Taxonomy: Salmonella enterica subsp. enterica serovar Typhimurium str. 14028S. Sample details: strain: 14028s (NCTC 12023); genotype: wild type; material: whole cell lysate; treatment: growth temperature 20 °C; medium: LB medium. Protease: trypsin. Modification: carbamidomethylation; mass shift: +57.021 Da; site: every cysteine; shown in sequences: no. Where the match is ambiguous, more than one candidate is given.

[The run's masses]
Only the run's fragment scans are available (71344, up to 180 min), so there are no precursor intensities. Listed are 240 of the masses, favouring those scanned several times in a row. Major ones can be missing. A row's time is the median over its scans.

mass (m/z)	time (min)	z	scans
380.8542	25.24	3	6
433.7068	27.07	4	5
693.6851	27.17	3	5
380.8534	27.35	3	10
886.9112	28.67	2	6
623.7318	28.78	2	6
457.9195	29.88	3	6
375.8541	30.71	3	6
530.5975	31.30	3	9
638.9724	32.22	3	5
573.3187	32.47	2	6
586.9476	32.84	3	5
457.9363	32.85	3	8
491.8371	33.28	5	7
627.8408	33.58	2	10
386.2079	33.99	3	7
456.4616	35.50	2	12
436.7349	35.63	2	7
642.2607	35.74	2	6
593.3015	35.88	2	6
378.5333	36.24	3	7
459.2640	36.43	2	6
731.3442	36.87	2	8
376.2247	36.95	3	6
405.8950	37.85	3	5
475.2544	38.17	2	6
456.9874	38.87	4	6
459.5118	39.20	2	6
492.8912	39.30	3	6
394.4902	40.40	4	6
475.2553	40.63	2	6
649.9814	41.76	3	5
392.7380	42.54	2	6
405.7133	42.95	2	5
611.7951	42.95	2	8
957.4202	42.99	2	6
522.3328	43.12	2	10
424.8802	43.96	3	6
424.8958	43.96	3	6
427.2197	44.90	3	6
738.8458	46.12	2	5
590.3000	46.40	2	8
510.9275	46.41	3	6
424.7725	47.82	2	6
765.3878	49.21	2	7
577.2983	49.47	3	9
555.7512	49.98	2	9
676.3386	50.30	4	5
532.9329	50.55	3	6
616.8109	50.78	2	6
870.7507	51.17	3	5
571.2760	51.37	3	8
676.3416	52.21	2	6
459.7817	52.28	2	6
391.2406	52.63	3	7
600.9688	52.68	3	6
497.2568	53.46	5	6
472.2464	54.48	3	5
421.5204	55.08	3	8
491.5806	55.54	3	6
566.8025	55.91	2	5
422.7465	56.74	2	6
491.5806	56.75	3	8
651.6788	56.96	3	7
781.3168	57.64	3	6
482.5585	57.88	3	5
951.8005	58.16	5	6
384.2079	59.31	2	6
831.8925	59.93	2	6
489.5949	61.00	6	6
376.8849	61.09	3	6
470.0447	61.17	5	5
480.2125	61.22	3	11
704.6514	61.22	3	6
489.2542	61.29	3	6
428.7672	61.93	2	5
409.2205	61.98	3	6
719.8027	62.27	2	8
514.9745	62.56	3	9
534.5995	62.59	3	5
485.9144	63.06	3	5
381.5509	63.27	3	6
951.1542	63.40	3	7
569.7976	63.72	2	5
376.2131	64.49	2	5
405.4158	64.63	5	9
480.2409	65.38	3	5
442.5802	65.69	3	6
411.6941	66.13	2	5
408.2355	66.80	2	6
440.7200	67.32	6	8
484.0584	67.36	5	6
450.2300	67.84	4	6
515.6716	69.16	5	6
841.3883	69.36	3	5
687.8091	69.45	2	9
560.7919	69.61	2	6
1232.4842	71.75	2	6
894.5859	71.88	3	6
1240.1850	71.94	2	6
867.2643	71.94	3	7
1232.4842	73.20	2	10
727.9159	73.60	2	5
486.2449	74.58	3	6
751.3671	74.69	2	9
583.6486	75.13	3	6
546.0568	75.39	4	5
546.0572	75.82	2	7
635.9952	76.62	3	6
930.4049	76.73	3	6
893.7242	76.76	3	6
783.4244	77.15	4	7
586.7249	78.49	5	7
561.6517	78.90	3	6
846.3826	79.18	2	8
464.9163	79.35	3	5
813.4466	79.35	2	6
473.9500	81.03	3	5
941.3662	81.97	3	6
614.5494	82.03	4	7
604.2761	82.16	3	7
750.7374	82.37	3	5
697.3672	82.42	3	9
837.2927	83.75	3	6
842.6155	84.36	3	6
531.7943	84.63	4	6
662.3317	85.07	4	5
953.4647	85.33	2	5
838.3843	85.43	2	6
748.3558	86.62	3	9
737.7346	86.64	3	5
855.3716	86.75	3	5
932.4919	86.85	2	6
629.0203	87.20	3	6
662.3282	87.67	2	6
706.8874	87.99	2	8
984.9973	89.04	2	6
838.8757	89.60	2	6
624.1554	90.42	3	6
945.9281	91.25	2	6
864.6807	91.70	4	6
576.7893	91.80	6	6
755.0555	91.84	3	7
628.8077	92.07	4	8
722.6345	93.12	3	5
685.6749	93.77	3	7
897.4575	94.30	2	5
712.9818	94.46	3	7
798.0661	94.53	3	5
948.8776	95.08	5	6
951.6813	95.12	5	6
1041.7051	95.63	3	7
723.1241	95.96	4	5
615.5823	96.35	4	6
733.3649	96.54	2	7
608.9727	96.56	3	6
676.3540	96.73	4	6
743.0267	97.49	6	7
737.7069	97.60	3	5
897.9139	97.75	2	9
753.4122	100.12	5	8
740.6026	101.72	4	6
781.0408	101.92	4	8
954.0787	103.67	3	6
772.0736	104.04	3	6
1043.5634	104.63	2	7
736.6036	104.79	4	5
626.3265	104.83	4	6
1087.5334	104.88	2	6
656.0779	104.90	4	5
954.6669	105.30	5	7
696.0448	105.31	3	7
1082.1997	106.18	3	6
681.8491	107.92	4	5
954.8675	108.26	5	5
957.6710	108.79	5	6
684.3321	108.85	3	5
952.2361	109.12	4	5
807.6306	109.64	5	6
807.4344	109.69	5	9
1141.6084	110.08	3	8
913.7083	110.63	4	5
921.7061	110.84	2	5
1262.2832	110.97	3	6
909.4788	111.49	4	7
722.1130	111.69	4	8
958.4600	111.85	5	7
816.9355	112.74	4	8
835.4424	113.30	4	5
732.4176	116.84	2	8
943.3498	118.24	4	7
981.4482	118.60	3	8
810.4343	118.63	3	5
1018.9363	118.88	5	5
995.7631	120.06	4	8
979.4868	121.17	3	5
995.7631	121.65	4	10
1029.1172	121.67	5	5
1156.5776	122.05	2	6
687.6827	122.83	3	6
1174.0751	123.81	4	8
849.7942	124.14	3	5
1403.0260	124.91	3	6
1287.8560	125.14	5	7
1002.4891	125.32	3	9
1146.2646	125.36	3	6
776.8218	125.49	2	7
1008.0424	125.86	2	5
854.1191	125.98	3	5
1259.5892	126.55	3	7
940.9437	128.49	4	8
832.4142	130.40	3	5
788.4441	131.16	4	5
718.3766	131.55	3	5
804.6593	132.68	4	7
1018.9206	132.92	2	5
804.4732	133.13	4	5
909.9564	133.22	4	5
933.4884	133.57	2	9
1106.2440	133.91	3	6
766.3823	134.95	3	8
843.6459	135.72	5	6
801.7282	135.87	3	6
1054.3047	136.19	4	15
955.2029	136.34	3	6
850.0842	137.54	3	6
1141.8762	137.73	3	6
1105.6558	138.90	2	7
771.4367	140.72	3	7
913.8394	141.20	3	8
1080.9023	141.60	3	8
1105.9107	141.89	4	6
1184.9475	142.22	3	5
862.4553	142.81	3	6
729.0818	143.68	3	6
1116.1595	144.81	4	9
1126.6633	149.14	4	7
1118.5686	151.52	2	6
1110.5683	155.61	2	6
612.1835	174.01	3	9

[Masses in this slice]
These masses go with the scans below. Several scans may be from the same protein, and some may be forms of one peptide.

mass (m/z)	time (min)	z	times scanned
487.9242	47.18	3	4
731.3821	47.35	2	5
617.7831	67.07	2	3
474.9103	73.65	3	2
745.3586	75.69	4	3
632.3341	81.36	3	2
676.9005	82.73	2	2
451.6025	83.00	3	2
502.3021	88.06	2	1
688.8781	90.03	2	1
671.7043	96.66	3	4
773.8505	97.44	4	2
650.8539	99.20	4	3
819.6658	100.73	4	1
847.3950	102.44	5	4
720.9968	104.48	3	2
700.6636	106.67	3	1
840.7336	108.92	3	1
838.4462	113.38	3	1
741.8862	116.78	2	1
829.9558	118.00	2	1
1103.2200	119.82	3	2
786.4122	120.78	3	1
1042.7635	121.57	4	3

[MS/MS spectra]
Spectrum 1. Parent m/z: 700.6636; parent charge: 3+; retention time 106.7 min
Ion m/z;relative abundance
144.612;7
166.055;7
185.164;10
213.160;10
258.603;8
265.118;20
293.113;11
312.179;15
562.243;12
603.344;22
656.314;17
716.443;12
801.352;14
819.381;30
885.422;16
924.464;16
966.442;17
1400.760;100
Top candidate: YELSDNELAVFYSAADHR, probable, 90%
Protein: Hemolysin expression-modulating protein Hha (hha, Q7CR17)
Labelled peaks: {"y2": 312.179, "y6": 656.314, "y7": 819.381, "y8": 966.442, "b2": 293.113, "y7-H2O": 801.352, "a2": 265.118}

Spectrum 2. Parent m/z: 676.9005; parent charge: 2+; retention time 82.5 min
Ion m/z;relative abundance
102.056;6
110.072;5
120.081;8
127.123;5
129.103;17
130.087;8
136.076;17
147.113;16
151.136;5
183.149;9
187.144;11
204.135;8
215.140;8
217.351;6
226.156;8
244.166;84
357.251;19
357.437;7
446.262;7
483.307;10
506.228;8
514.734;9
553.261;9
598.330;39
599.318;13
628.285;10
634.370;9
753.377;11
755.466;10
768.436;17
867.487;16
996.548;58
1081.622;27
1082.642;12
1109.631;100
Top candidate: QAERVIAVELPK, probable, 90%
Protein: Arginine deiminase (arcA, Q8ZK33)
Labelled peaks: {"y1": 147.113, "y2": 244.166, "y3": 357.251, "b7": 768.436, "b9": 996.548, "b10": 1109.631, "y1-H2O": 129.103, "y1-NH3": 130.087, "y2-H2O": 226.156, "immonium E": 102.056}

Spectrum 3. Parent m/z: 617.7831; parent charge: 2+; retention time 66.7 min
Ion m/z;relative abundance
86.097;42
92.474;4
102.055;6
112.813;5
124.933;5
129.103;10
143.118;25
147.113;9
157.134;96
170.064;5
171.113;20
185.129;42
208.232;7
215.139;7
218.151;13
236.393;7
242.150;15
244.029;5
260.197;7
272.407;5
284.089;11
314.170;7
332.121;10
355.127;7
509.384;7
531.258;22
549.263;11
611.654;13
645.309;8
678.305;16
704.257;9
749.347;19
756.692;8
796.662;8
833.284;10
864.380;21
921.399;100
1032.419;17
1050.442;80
Top candidate: unidentified

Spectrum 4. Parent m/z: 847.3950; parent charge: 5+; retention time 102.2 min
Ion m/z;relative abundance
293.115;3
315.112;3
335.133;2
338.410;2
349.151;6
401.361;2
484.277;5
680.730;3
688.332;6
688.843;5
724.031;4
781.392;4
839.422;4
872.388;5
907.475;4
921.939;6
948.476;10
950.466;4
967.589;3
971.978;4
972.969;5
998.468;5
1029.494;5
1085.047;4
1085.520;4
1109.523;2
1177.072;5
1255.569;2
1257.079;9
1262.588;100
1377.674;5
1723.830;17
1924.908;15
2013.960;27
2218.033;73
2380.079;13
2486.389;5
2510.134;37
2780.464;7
Top candidate: VGDIVVSDEARYHDADVTAFGYEYGQLPGCPAGFKADDK, possible, 60%
Protein: 5'-methylthioadenosine/S-adenosylhomocysteine nucleosidase (mtnN, P60217), if the peptide is right
Labelled peaks: {"y9": 948.476, "y12": 1262.588, "y13++": 688.332, "y16": 1723.830, "y35++": 1924.908, "b5": 484.277, "b18++": 971.978, "b19": 2013.960, "b21": 2218.033, "b21++": 1109.523, "b23": 2510.134, "b23++": 1255.569, "b19-H2O++": 998.468, "int YE": 293.115, "int PGC": 315.112, "int YGQ": 349.151}

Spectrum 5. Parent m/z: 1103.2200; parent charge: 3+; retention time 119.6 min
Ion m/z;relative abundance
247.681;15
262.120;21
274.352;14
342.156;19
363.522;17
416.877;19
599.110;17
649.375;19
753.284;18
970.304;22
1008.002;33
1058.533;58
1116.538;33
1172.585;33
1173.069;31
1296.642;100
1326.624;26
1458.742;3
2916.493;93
Top candidate: FNMPIITFIDTPGAYPGVGAEERGQSEAIAR, possible, 60%
Protein: Acetyl-coenzyme A carboxylase carboxyl transferase subunit alpha (accA, P0A1C3), if the peptide is right
Labelled peaks: {"y20++": 1008.002, "y21++": 1058.533, "y23++": 1172.585, "y25++": 1296.642, "b2": 262.120}

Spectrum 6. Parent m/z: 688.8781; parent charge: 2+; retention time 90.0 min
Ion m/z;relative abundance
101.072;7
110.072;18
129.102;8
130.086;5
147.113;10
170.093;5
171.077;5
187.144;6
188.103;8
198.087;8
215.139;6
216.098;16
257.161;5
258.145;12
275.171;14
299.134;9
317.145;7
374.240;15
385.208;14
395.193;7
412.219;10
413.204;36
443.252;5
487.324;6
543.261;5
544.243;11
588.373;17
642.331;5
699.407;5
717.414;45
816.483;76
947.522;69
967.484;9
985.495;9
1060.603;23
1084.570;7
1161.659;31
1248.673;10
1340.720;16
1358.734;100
Top candidate: QSTLMVETLVQK, confident, 99%
Protein: 5'-methylthioadenosine/S-adenosylhomocysteine nucleosidase (mtnN, P60217)
Labelled peaks: {"y1": 147.113, "y2": 275.171, "y3": 374.240, "y4": 487.324, "y5": 588.373, "y6": 717.414, "y7": 816.483, "y8": 947.522, "y9": 1060.603, "y10": 1161.659, "b2": 216.098, "b3": 317.145, "y1-H2O": 129.102, "y1-NH3": 130.086, "y2-H2O": 257.161, "y2-NH3": 258.145, "y6-H2O": 699.407, "b2-H2O": 198.087, "b3-H2O": 299.134, "b4-H2O": 412.219, "b4-NH3": 413.204, "b5-H2O": 543.261, "b5-NH3": 544.243, "b6-H2O": 642.331, "b9-H2O": 985.495, "b10-H2O": 1084.570, "a1": 101.072, "a2": 188.103, "int TL-CO": 187.144, "int TL": 215.139, "int VETL": 443.252}

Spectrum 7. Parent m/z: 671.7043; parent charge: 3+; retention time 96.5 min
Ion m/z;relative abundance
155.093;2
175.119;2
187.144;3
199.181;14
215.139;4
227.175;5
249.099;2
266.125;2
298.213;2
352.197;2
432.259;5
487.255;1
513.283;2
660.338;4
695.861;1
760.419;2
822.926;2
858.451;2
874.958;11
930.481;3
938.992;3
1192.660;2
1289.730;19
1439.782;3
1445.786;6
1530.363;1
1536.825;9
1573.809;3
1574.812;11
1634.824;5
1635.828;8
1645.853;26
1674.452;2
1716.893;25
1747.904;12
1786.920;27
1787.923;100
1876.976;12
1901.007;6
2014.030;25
Top candidate: LIAAAESCIRELNLNAVR, probable, 90%
Protein: 5'-methylthioadenosine/S-adenosylhomocysteine nucleosidase (mtnN, P60217)
Labelled peaks: {"y1": 175.119, "y13": 1573.809, "y14++": 822.926, "y15++": 858.451, "y16": 1786.920, "b2": 227.175, "b3": 298.213, "b14-H2O": 1536.825, "a2": 199.181}

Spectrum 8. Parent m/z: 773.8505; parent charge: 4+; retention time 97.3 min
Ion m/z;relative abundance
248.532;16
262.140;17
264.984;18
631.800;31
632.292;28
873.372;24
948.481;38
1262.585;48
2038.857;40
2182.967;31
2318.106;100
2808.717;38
Top candidate: YHDADVTAFGYEYGQLPGCPAGFKADDK, possible, 60%
Protein: 5'-methylthioadenosine/S-adenosylhomocysteine nucleosidase (mtnN, P60217), if the peptide is right
Labelled peaks: {"y2": 262.140, "y9": 948.481, "y12": 1262.585, "y12++": 631.800, "b8": 873.372}

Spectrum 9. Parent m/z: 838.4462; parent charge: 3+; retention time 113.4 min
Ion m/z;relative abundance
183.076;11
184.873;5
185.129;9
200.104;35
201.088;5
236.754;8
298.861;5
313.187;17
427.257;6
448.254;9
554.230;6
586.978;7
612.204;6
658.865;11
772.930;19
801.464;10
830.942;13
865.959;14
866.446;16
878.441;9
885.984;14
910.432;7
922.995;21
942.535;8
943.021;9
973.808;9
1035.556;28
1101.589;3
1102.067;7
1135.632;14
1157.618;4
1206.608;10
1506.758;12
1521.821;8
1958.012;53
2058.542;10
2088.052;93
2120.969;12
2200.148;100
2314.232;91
Top candidate: AQLLEDLADLDVLSTDDLKNRR, probable, 90%
Protein: Acetyl-coenzyme A carboxylase carboxyl transferase subunit alpha (accA, P0A1C3)
Labelled peaks: {"y6": 801.464, "y11++": 658.865, "y13++": 772.930, "y15++": 865.959, "y18": 2088.052, "y20": 2314.232, "y20++": 1157.618, "b2": 200.104, "b3": 313.187, "b2-NH3": 183.076, "int LA": 185.129}

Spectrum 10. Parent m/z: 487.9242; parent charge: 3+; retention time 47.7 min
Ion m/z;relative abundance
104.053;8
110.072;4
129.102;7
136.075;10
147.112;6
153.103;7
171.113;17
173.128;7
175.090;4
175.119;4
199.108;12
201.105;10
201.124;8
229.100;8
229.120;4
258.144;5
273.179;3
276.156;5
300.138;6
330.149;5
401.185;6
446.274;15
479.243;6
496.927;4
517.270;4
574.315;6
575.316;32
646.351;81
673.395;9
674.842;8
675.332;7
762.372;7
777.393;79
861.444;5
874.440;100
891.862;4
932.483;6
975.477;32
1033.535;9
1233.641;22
Top candidate: IDSLTAVSRQDEK, confident, 99%
Protein: Acetyl-coenzyme A carboxylase carboxyl transferase subunit alpha (accA, P0A1C3)
Labelled peaks: {"y1": 147.112, "y2": 276.156, "y5": 675.332, "y6": 762.372, "y7": 861.444, "y8": 932.483, "y9": 1033.535, "y9++": 517.270, "y11": 1233.641, "y12++": 674.842, "b2": 229.120, "y1-H2O": 129.102, "y2-H2O": 258.144, "a2": 201.124}
Probably co-isolated: TPMAESIAR, 2+, precursor 488.25. Ions: y1 175.119, b2 199.108, b3 330.149, b4 401.185, y4 446.274, y5 575.316, y6 646.351, y7 777.393

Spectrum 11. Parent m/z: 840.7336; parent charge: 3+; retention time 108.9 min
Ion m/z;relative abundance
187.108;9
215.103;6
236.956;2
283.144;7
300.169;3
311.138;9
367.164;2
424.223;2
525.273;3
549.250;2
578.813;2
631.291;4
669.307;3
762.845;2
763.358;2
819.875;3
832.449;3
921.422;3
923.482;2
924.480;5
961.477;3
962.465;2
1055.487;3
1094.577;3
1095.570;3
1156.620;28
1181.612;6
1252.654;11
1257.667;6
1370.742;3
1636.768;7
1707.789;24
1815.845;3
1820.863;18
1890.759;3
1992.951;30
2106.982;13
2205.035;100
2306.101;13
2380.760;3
Top candidate: DVTPDATLAIADREMPGFGEQMR, probable, 90%
Protein: Molybdopterin adenylyltransferase (mogA, A0A0F6AWC4)
Labelled peaks: {"y8": 921.422, "y11++": 669.307, "y14": 1636.768, "y15": 1707.789, "y16": 1820.863, "y17++": 961.477, "y18": 1992.951, "y20": 2205.035, "y21": 2306.101, "b2": 215.103, "a2": 187.108}
Probably co-isolated: FYITPGAVAIVAEDSK, 2+, precursor 840.95. Ions: b2 311.138, b3 424.223, b4 525.273, y5 549.250, y12 1156.620, y13 1257.667, y14 1370.742

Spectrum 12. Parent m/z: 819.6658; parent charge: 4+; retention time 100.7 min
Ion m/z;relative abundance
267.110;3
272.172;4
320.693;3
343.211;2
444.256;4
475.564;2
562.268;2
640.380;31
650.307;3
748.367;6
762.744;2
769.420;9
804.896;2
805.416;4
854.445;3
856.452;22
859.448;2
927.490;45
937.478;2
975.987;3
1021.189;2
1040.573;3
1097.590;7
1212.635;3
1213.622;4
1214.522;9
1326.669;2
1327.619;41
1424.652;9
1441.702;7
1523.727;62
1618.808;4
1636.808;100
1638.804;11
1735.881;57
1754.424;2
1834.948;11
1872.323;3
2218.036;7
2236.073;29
Top candidate: none found
Seems to contain ions of: HEGPEGQGHLGDLPVLVVNNDGIASEPVTAPR, 4+, precursor 819.42. Ions: b2 267.110, y2 272.172, y3 343.211, y4 444.256, y6 640.380, y7 769.420, y8 856.452, y9 927.490, y10 1040.573, y11 1097.590, b12 1214.522, y13 1326.669, b14 1424.652, b15 1523.727, b16 1636.808, b17 1735.881, b18 1834.948

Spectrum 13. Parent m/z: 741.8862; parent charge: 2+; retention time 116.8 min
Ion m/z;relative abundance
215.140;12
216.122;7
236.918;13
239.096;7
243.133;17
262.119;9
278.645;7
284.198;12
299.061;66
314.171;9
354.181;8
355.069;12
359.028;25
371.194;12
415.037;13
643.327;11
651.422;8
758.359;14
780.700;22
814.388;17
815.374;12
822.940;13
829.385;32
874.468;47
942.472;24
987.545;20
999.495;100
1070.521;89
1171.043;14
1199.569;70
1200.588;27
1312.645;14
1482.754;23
Top candidate: VAIEAGIADYWFK, confident, 99%
Protein: Transketolase (tktA, A0A0F6B6H7)
Labelled peaks: {"y4": 643.327, "y5": 758.359, "y6": 829.385, "y7": 942.472, "y8": 999.495, "y9": 1070.521, "y10": 1199.569, "y11": 1312.645, "b3": 284.198, "parent": 1482.754, "int IE-CO": 215.140, "int IE": 243.133, "int AIE": 314.171, "int IEAG": 371.194}

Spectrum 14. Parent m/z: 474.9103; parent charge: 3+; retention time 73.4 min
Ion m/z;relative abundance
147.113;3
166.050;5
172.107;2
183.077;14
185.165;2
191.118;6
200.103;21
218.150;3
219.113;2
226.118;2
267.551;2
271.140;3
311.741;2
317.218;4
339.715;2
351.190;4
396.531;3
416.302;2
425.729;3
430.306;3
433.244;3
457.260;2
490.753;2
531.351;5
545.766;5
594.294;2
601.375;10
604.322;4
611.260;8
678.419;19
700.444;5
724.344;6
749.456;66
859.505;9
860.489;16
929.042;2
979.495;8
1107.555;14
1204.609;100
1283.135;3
Top candidate: AFPQEAAEFTRR, possible, 55%
Protein: Transketolase (tktA, A0A0F6B6H7), if the peptide is right
Labelled peaks: {"y7++": 425.729, "y8": 979.495, "y9": 1107.555, "y10": 1204.609, "b2": 219.113, "y9-NH3++": 545.766, "y10-NH3++": 594.294, "a2": 191.118}
Probably co-isolated: HMVNELVANLRK, 3+, precursor 475.27. Ions: y1 147.113, y5 601.375, b5 611.260, y6 700.444, b6 724.344

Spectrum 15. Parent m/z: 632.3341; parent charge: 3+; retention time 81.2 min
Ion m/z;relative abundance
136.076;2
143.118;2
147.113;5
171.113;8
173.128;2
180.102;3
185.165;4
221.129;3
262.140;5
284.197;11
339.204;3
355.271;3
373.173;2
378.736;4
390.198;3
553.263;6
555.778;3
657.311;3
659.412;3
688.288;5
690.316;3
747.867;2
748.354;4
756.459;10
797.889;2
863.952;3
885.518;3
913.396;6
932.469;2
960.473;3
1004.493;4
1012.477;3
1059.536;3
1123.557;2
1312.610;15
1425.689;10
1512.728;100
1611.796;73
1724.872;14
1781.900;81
Top candidate: IGLVSISDRASSGVYQDK, confident, 99%
Protein: Molybdopterin adenylyltransferase (mogA, A0A0F6AWC4)
Labelled peaks: {"y1": 147.113, "y2": 262.140, "y3": 390.198, "y4": 553.263, "y10++": 555.778, "y12": 1312.610, "y13": 1425.689, "y14": 1512.728, "y15": 1611.796, "y16": 1724.872, "y17": 1781.900, "b2": 171.113, "b3": 284.197, "y3-NH3": 373.173, "y14-H2O++": 747.867, "y14-NH3++": 748.354, "y15-NH3++": 797.889, "a2": 143.118, "immonium Y": 136.076}
Probably co-isolated: TFCAHAPGAVEPLQSAIK, 3+, precursor 632.99. Ions: y6 659.412, b6 688.288, y7 756.459, b9 913.396

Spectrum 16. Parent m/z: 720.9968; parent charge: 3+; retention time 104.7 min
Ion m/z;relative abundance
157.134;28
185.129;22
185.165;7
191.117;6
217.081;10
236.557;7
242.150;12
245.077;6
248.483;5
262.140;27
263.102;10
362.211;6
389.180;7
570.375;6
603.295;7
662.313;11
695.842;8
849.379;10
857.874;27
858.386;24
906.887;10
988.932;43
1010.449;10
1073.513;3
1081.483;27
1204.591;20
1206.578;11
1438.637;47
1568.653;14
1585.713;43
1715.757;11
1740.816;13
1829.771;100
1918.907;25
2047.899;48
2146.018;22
Top candidate: LAFDEFDELAGDRAYADDK, confident, 99%
Protein: Acetyl-coenzyme A carboxylase carboxyl transferase subunit alpha (accA, P0A1C3)
Labelled peaks: {"y2": 262.140, "y9": 1010.449, "y10": 1081.483, "y12++": 662.313, "y13": 1438.637, "y14": 1585.713, "y15++": 857.874, "y16": 1829.771, "y17++": 988.932, "y18": 2047.899, "b2": 185.129, "y15-NH3++": 849.379, "y16-NH3++": 906.887, "a2": 157.134, "int DE-CO": 217.081, "int LAG": 242.150, "int DE": 245.077, "int FD": 263.102}

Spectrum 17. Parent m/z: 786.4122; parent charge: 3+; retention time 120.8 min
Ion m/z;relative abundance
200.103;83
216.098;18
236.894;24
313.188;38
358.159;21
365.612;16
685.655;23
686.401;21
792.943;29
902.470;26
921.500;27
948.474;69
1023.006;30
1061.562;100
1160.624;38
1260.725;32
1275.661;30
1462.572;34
Top candidate: AQLLEDLADLDVLSTDDLKNR, probable, 90%
Protein: Acetyl-coenzyme A carboxylase carboxyl transferase subunit alpha (accA, P0A1C3)
Labelled peaks: {"y8": 948.474, "y9": 1061.562, "y10": 1160.624, "y11": 1275.661, "y18++": 1023.006, "b2": 200.103, "b3": 313.188, "int LED": 358.159}

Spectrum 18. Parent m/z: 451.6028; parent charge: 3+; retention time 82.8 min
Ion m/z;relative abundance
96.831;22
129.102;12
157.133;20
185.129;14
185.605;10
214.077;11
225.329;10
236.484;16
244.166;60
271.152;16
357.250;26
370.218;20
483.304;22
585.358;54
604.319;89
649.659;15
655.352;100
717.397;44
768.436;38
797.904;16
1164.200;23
Same neutral mass as scan 2, at another charge and at about the same time. Shared peaks include that scan's b7, y2 and y3.
Top candidate: QAERVIAVELPK, probable, 90%
Protein: Arginine deiminase (arcA, Q8ZK33)
Labelled peaks: {"y2": 244.166, "y3": 357.250, "y5": 585.358, "b7": 768.436, "y1-H2O": 129.102}

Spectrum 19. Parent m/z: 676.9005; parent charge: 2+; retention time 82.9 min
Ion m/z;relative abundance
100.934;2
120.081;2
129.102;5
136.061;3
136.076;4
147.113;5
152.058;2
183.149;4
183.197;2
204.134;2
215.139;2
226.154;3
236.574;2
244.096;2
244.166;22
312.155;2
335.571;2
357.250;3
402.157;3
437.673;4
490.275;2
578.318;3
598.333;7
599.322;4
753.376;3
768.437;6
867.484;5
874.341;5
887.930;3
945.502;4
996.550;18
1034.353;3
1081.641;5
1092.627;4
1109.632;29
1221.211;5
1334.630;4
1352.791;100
The same precursor as scan 2 and at about the same time. Shared peaks include scan 2's b7, b9, b10, y1, y2 and y3.
Top candidate: QAERVIAVELPK, probable, 90%
Protein: Arginine deiminase (arcA, Q8ZK33)
Labelled peaks: {"y1": 147.113, "y2": 244.166, "y3": 357.250, "b7": 768.437, "b9": 996.550, "b10": 1109.632, "y1-H2O": 129.102, "y2-H2O": 226.154, "a10": 1081.641, "parent": 1352.791}

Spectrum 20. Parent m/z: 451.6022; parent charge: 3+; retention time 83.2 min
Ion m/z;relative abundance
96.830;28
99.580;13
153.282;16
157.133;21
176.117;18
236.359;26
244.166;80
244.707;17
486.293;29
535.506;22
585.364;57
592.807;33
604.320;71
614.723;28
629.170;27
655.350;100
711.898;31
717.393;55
Top candidate: QAERVIAVELPK, probable, 90%
Protein: Arginine deiminase (arcA, Q8ZK33)
Labelled peaks: {"y2": 244.166, "y4": 486.293, "y5": 585.364}

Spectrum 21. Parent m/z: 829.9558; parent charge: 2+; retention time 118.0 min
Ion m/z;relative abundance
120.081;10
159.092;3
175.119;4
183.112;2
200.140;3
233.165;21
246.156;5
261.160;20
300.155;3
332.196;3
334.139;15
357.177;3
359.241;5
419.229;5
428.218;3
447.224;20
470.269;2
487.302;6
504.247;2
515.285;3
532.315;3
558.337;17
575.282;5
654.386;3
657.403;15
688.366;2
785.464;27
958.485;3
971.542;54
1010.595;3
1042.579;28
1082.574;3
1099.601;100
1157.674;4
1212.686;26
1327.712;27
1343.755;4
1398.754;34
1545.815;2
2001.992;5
Top candidate: IFADLGAWQVAQLAR, confident, 99%
Protein: Acetyl-coenzyme A carboxylase carboxyl transferase subunit alpha (accA, P0A1C3)
Labelled peaks: {"y1": 175.119, "y2": 246.156, "y3": 359.241, "y4": 487.302, "y5": 558.337, "y6": 657.403, "y7": 785.464, "y8": 971.542, "y9": 1042.579, "y10": 1099.601, "y11": 1212.686, "y12": 1327.712, "y13": 1398.754, "y14": 1545.815, "b2": 261.160, "b3": 332.196, "b4": 447.224, "b7": 688.366, "y4-NH3": 470.269, "y10-NH3": 1082.574, "a2": 233.165, "a4": 419.229, "int ADL": 300.155, "int FAD": 334.139, "int ADLG": 357.177, "immonium F": 120.081, "immonium W": 159.092}
Probably co-isolated: QVMQSWADAEWFLSRPPLAEK, 3+, precursor 830.42. Ions: y6 654.386, y9 1010.595, y10 1157.674, y11 1343.755

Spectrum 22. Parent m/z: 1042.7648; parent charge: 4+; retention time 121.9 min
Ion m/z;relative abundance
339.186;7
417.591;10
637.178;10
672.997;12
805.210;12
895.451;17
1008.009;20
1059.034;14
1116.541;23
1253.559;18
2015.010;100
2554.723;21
Top candidate: LMEMAERFNMPIITFIDTPGAYPGVGAEERGQSEAIAR, possible, 60%
Protein: Acetyl-coenzyme A carboxylase carboxyl transferase subunit alpha (accA, P0A1C3), if the peptide is right
Labelled peaks: {"y17++": 895.451, "y20": 2015.010, "y20++": 1008.009, "b10": 1253.559}

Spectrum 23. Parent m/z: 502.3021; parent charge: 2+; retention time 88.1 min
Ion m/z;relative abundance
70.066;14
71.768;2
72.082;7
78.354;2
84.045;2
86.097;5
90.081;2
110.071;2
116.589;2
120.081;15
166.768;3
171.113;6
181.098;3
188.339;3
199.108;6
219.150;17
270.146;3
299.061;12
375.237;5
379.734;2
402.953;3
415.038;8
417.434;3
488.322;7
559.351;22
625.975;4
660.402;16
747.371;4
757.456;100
Top candidate: FVPTAILSR, confident, 99%
Protein: Molybdopterin adenylyltransferase (mogA, A0A0F6AWC4)
Labelled peaks: {"y3": 375.237, "y4": 488.322, "y5": 559.351, "y6": 660.402, "y7": 757.456, "a2": 219.150, "int PT-CO": 171.113, "int PT-H2O": 181.098, "int PT": 199.108, "int PTA": 270.146, "immonium P": 70.066, "immonium V": 72.082, "immonium L/I": 86.097, "immonium F": 120.081}

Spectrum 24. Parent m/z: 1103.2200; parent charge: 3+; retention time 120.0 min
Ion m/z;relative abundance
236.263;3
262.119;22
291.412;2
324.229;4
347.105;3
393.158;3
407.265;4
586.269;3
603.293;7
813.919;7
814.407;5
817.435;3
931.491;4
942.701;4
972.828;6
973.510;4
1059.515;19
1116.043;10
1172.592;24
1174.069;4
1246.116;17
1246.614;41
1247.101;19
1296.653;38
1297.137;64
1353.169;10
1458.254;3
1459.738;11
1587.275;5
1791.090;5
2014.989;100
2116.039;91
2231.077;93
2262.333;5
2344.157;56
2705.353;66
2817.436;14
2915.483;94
Top candidate: FNMPIITFIDTPGAYPGVGAEERGQSEAIAR, probable, 90%
Protein: Acetyl-coenzyme A carboxylase carboxyl transferase subunit alpha (accA, P0A1C3)
Labelled peaks: {"y16++": 813.919, "y20": 2014.989, "y21": 2116.039, "y22": 2231.077, "y22++": 1116.043, "y23": 2344.157, "y23++": 1172.592, "y24++": 1246.116, "y25++": 1296.653, "y26": 2705.353, "y26++": 1353.169, "y28": 2915.483, "y28++": 1458.254, "b2": 262.119, "b3": 393.158, "b5": 603.293, "b7": 817.435, "y8-NH3": 814.407, "b5-NH3": 586.269, "int PII": 324.229, "y24++ iso1": 1246.614}

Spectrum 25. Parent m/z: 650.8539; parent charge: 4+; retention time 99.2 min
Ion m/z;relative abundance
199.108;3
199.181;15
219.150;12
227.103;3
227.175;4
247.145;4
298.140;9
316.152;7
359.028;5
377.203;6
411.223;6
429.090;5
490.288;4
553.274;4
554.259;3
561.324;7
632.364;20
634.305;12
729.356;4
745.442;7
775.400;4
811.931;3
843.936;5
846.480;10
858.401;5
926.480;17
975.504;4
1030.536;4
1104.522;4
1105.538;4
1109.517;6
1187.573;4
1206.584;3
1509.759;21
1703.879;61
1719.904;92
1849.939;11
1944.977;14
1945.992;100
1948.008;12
Top candidate: LIDSIIPEPLGGAHRNPEAMAASLK, possible, 60%
Protein: Acetyl-coenzyme A carboxylase carboxyl transferase subunit alpha (accA, P0A1C3), if the peptide is right
Labelled peaks: {"y15": 1509.759, "y16++": 811.931, "y17": 1719.904, "y19": 1945.992, "b2": 227.175, "b4-H2O": 411.223, "a2": 199.181, "int PE-CO": 199.108, "int PE": 227.103, "int PEA": 298.140, "int IDS": 316.152}
Probably co-isolated: VFATRAEAEETLAALTEK, 3+, precursor 650.68. Ions: b2 247.145, y3 377.203, y4 490.288, y5 561.324, y6 632.364, y7 745.442, y16 1703.879

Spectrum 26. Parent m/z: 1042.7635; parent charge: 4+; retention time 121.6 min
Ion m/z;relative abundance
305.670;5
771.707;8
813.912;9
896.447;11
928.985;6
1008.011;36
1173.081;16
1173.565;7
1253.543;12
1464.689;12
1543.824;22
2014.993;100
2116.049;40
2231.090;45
Relative to scan 24, this peptide measures about 860.39 Da heavier. Shared peaks include that scan's y16++, y20, y21 and y22. Moved by the same mass: scan 24's b3 to 1253.543 (b10 here).
Top candidate: LMEMAERFNMPIITFIDTPGAYPGVGAEERGQSEAIAR, possible, 60%
Protein: Acetyl-coenzyme A carboxylase carboxyl transferase subunit alpha (accA, P0A1C3), if the peptide is right
Labelled peaks: {"y16++": 813.912, "y20": 2014.993, "y20++": 1008.011, "y21": 2116.049, "y22": 2231.090, "b10": 1253.543}

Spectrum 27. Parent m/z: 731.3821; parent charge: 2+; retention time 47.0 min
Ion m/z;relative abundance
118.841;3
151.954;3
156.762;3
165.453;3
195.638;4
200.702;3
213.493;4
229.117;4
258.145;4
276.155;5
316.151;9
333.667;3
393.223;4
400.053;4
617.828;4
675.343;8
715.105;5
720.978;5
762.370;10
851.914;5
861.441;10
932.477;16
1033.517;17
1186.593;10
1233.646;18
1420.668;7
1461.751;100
Same neutral mass as scan 10, at another charge. Shared peaks include scan 10's b2, y2, y5, y6, y7, y8, y9 and y11.
Top candidate: IDSLTAVSRQDEK, confident, 99%
Protein: Acetyl-coenzyme A carboxylase carboxyl transferase subunit alpha (accA, P0A1C3)
Labelled peaks: {"y2": 276.155, "y5": 675.343, "y6": 762.370, "y7": 861.441, "y8": 932.477, "y9": 1033.517, "y11": 1233.646, "b2": 229.117, "b3": 316.151, "b11": 1186.593, "y2-H2O": 258.145, "parent": 1461.751}

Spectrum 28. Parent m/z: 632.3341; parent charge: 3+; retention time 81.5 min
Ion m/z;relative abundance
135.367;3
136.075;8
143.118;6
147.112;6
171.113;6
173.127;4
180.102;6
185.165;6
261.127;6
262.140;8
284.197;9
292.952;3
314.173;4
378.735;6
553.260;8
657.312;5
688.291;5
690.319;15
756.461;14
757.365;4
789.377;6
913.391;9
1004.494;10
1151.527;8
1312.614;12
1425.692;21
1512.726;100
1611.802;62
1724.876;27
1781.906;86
Same precursor as scan 15 and at about the same time. The peaks in common include scan 15's y2, y4, y12, y13, y14, y15, y16 and y17.
Top candidate: IGLVSISDRASSGVYQDK, confident, 99%
Protein: Molybdopterin adenylyltransferase (mogA, A0A0F6AWC4)
Labelled peaks: {"y1": 147.112, "y2": 262.140, "y4": 553.260, "y12": 1312.614, "y13": 1425.692, "y14": 1512.726, "y15": 1611.802, "y16": 1724.876, "y17": 1781.906, "b2": 171.113, "b3": 284.197, "a2": 143.118, "immonium Y": 136.075}

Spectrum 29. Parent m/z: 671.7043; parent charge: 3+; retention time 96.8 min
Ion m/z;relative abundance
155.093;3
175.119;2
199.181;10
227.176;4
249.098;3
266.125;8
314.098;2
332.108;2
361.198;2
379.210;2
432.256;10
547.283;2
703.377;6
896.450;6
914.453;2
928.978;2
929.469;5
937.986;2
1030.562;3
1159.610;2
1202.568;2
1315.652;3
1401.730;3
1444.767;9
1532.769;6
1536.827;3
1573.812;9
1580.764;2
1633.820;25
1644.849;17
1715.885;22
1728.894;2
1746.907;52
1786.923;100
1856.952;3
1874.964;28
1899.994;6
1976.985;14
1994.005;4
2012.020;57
The same precursor as scan 7 and at about the same time. Shared peaks include that scan's b2, y1, y13 and y16.
Top candidate: LIAAAESCIRELNLNAVR, probable, 90%
Protein: 5'-methylthioadenosine/S-adenosylhomocysteine nucleosidase (mtnN, P60217)
Labelled peaks: {"y1": 175.119, "y12": 1444.767, "y13": 1573.812, "y14": 1644.849, "y15": 1715.885, "y16": 1786.923, "y17": 1899.994, "b2": 227.176, "b9": 929.469, "b14-H2O": 1536.827, "a2": 199.181}

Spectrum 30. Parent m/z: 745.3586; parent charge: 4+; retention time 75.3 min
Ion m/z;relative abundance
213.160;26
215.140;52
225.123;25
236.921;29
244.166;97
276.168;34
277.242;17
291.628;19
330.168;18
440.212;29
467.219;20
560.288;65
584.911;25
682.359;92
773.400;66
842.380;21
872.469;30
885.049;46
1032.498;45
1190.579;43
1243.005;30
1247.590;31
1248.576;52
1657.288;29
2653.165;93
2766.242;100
Top candidate: unassigned

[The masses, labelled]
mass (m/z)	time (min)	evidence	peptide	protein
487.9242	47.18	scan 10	IDSLTAVSRQDEK	accA
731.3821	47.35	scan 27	IDSLTAVSRQDEK	accA
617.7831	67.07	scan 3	not assigned	-
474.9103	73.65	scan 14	AFPQEAAEFTRR (uncertain)	tktA, if the peptide is right
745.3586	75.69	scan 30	not assigned	-
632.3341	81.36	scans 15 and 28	IGLVSISDRASSGVYQDK	mogA
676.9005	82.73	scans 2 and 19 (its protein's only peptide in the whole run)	QAERVIAVELPK	arcA (rests on one peptide)
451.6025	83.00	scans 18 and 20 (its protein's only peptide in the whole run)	QAERVIAVELPK	arcA (rests on one peptide)
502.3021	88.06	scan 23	FVPTAILSR	mogA
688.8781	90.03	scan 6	QSTLMVETLVQK	mtnN
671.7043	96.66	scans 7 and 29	LIAAAESCIRELNLNAVR	mtnN
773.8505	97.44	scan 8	YHDADVTAFGYEYGQLPGCPAGFKADDK (uncertain)	mtnN, if the peptide is right
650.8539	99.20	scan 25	LIDSIIPEPLGGAHRNPEAMAASLK (uncertain)	accA, if the peptide is right
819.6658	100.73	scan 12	not assigned	-
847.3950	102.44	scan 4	VGDIVVSDEARYHDADVTAFGYEYGQLPGCPAGFKADDK (uncertain)	mtnN, if the peptide is right
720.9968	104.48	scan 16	LAFDEFDELAGDRAYADDK	accA
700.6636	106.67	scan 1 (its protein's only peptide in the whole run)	YELSDNELAVFYSAADHR	hha (rests on one peptide)
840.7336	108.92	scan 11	DVTPDATLAIADREMPGFGEQMR	mogA
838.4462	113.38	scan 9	AQLLEDLADLDVLSTDDLKNRR	accA
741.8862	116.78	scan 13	VAIEAGIADYWFK	tktA
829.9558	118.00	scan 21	IFADLGAWQVAQLAR	accA
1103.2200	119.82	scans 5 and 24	FNMPIITFIDTPGAYPGVGAEERGQSEAIAR	accA
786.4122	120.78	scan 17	AQLLEDLADLDVLSTDDLKNR	accA
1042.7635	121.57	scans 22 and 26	LMEMAERFNMPIITFIDTPGAYPGVGAEERGQSEAIAR (uncertain)	accA, if the peptide is right

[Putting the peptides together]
- Scans 6, 7 and 29: 2 peptides of 5'-methylthioadenosine/S-adenosylhomocysteine nucleosidase (mtnN, P60217). These scans cover residues 125-142 and 217-228 of its 232 residues. Scans 4 and 8 may belong here too.
- Scans 9, 10, 16, 17, 21, 24 and 27: 6 peptides of Acetyl-coenzyme A carboxylase carboxyl transferase subunit alpha (accA, P0A1C3). These scans cover residues 19-31, 54-68, 81-99, 153-183 and 288-309 of its 319 residues. Scans 5, 22, 25 and 26 may belong here too.
- Scans 11, 15, 23 and 28: 3 peptides of Molybdopterin adenylyltransferase (mogA, A0A0F6AWC4). These scans cover residues 6-23, 82-104 and 110-118 of its 196 residues.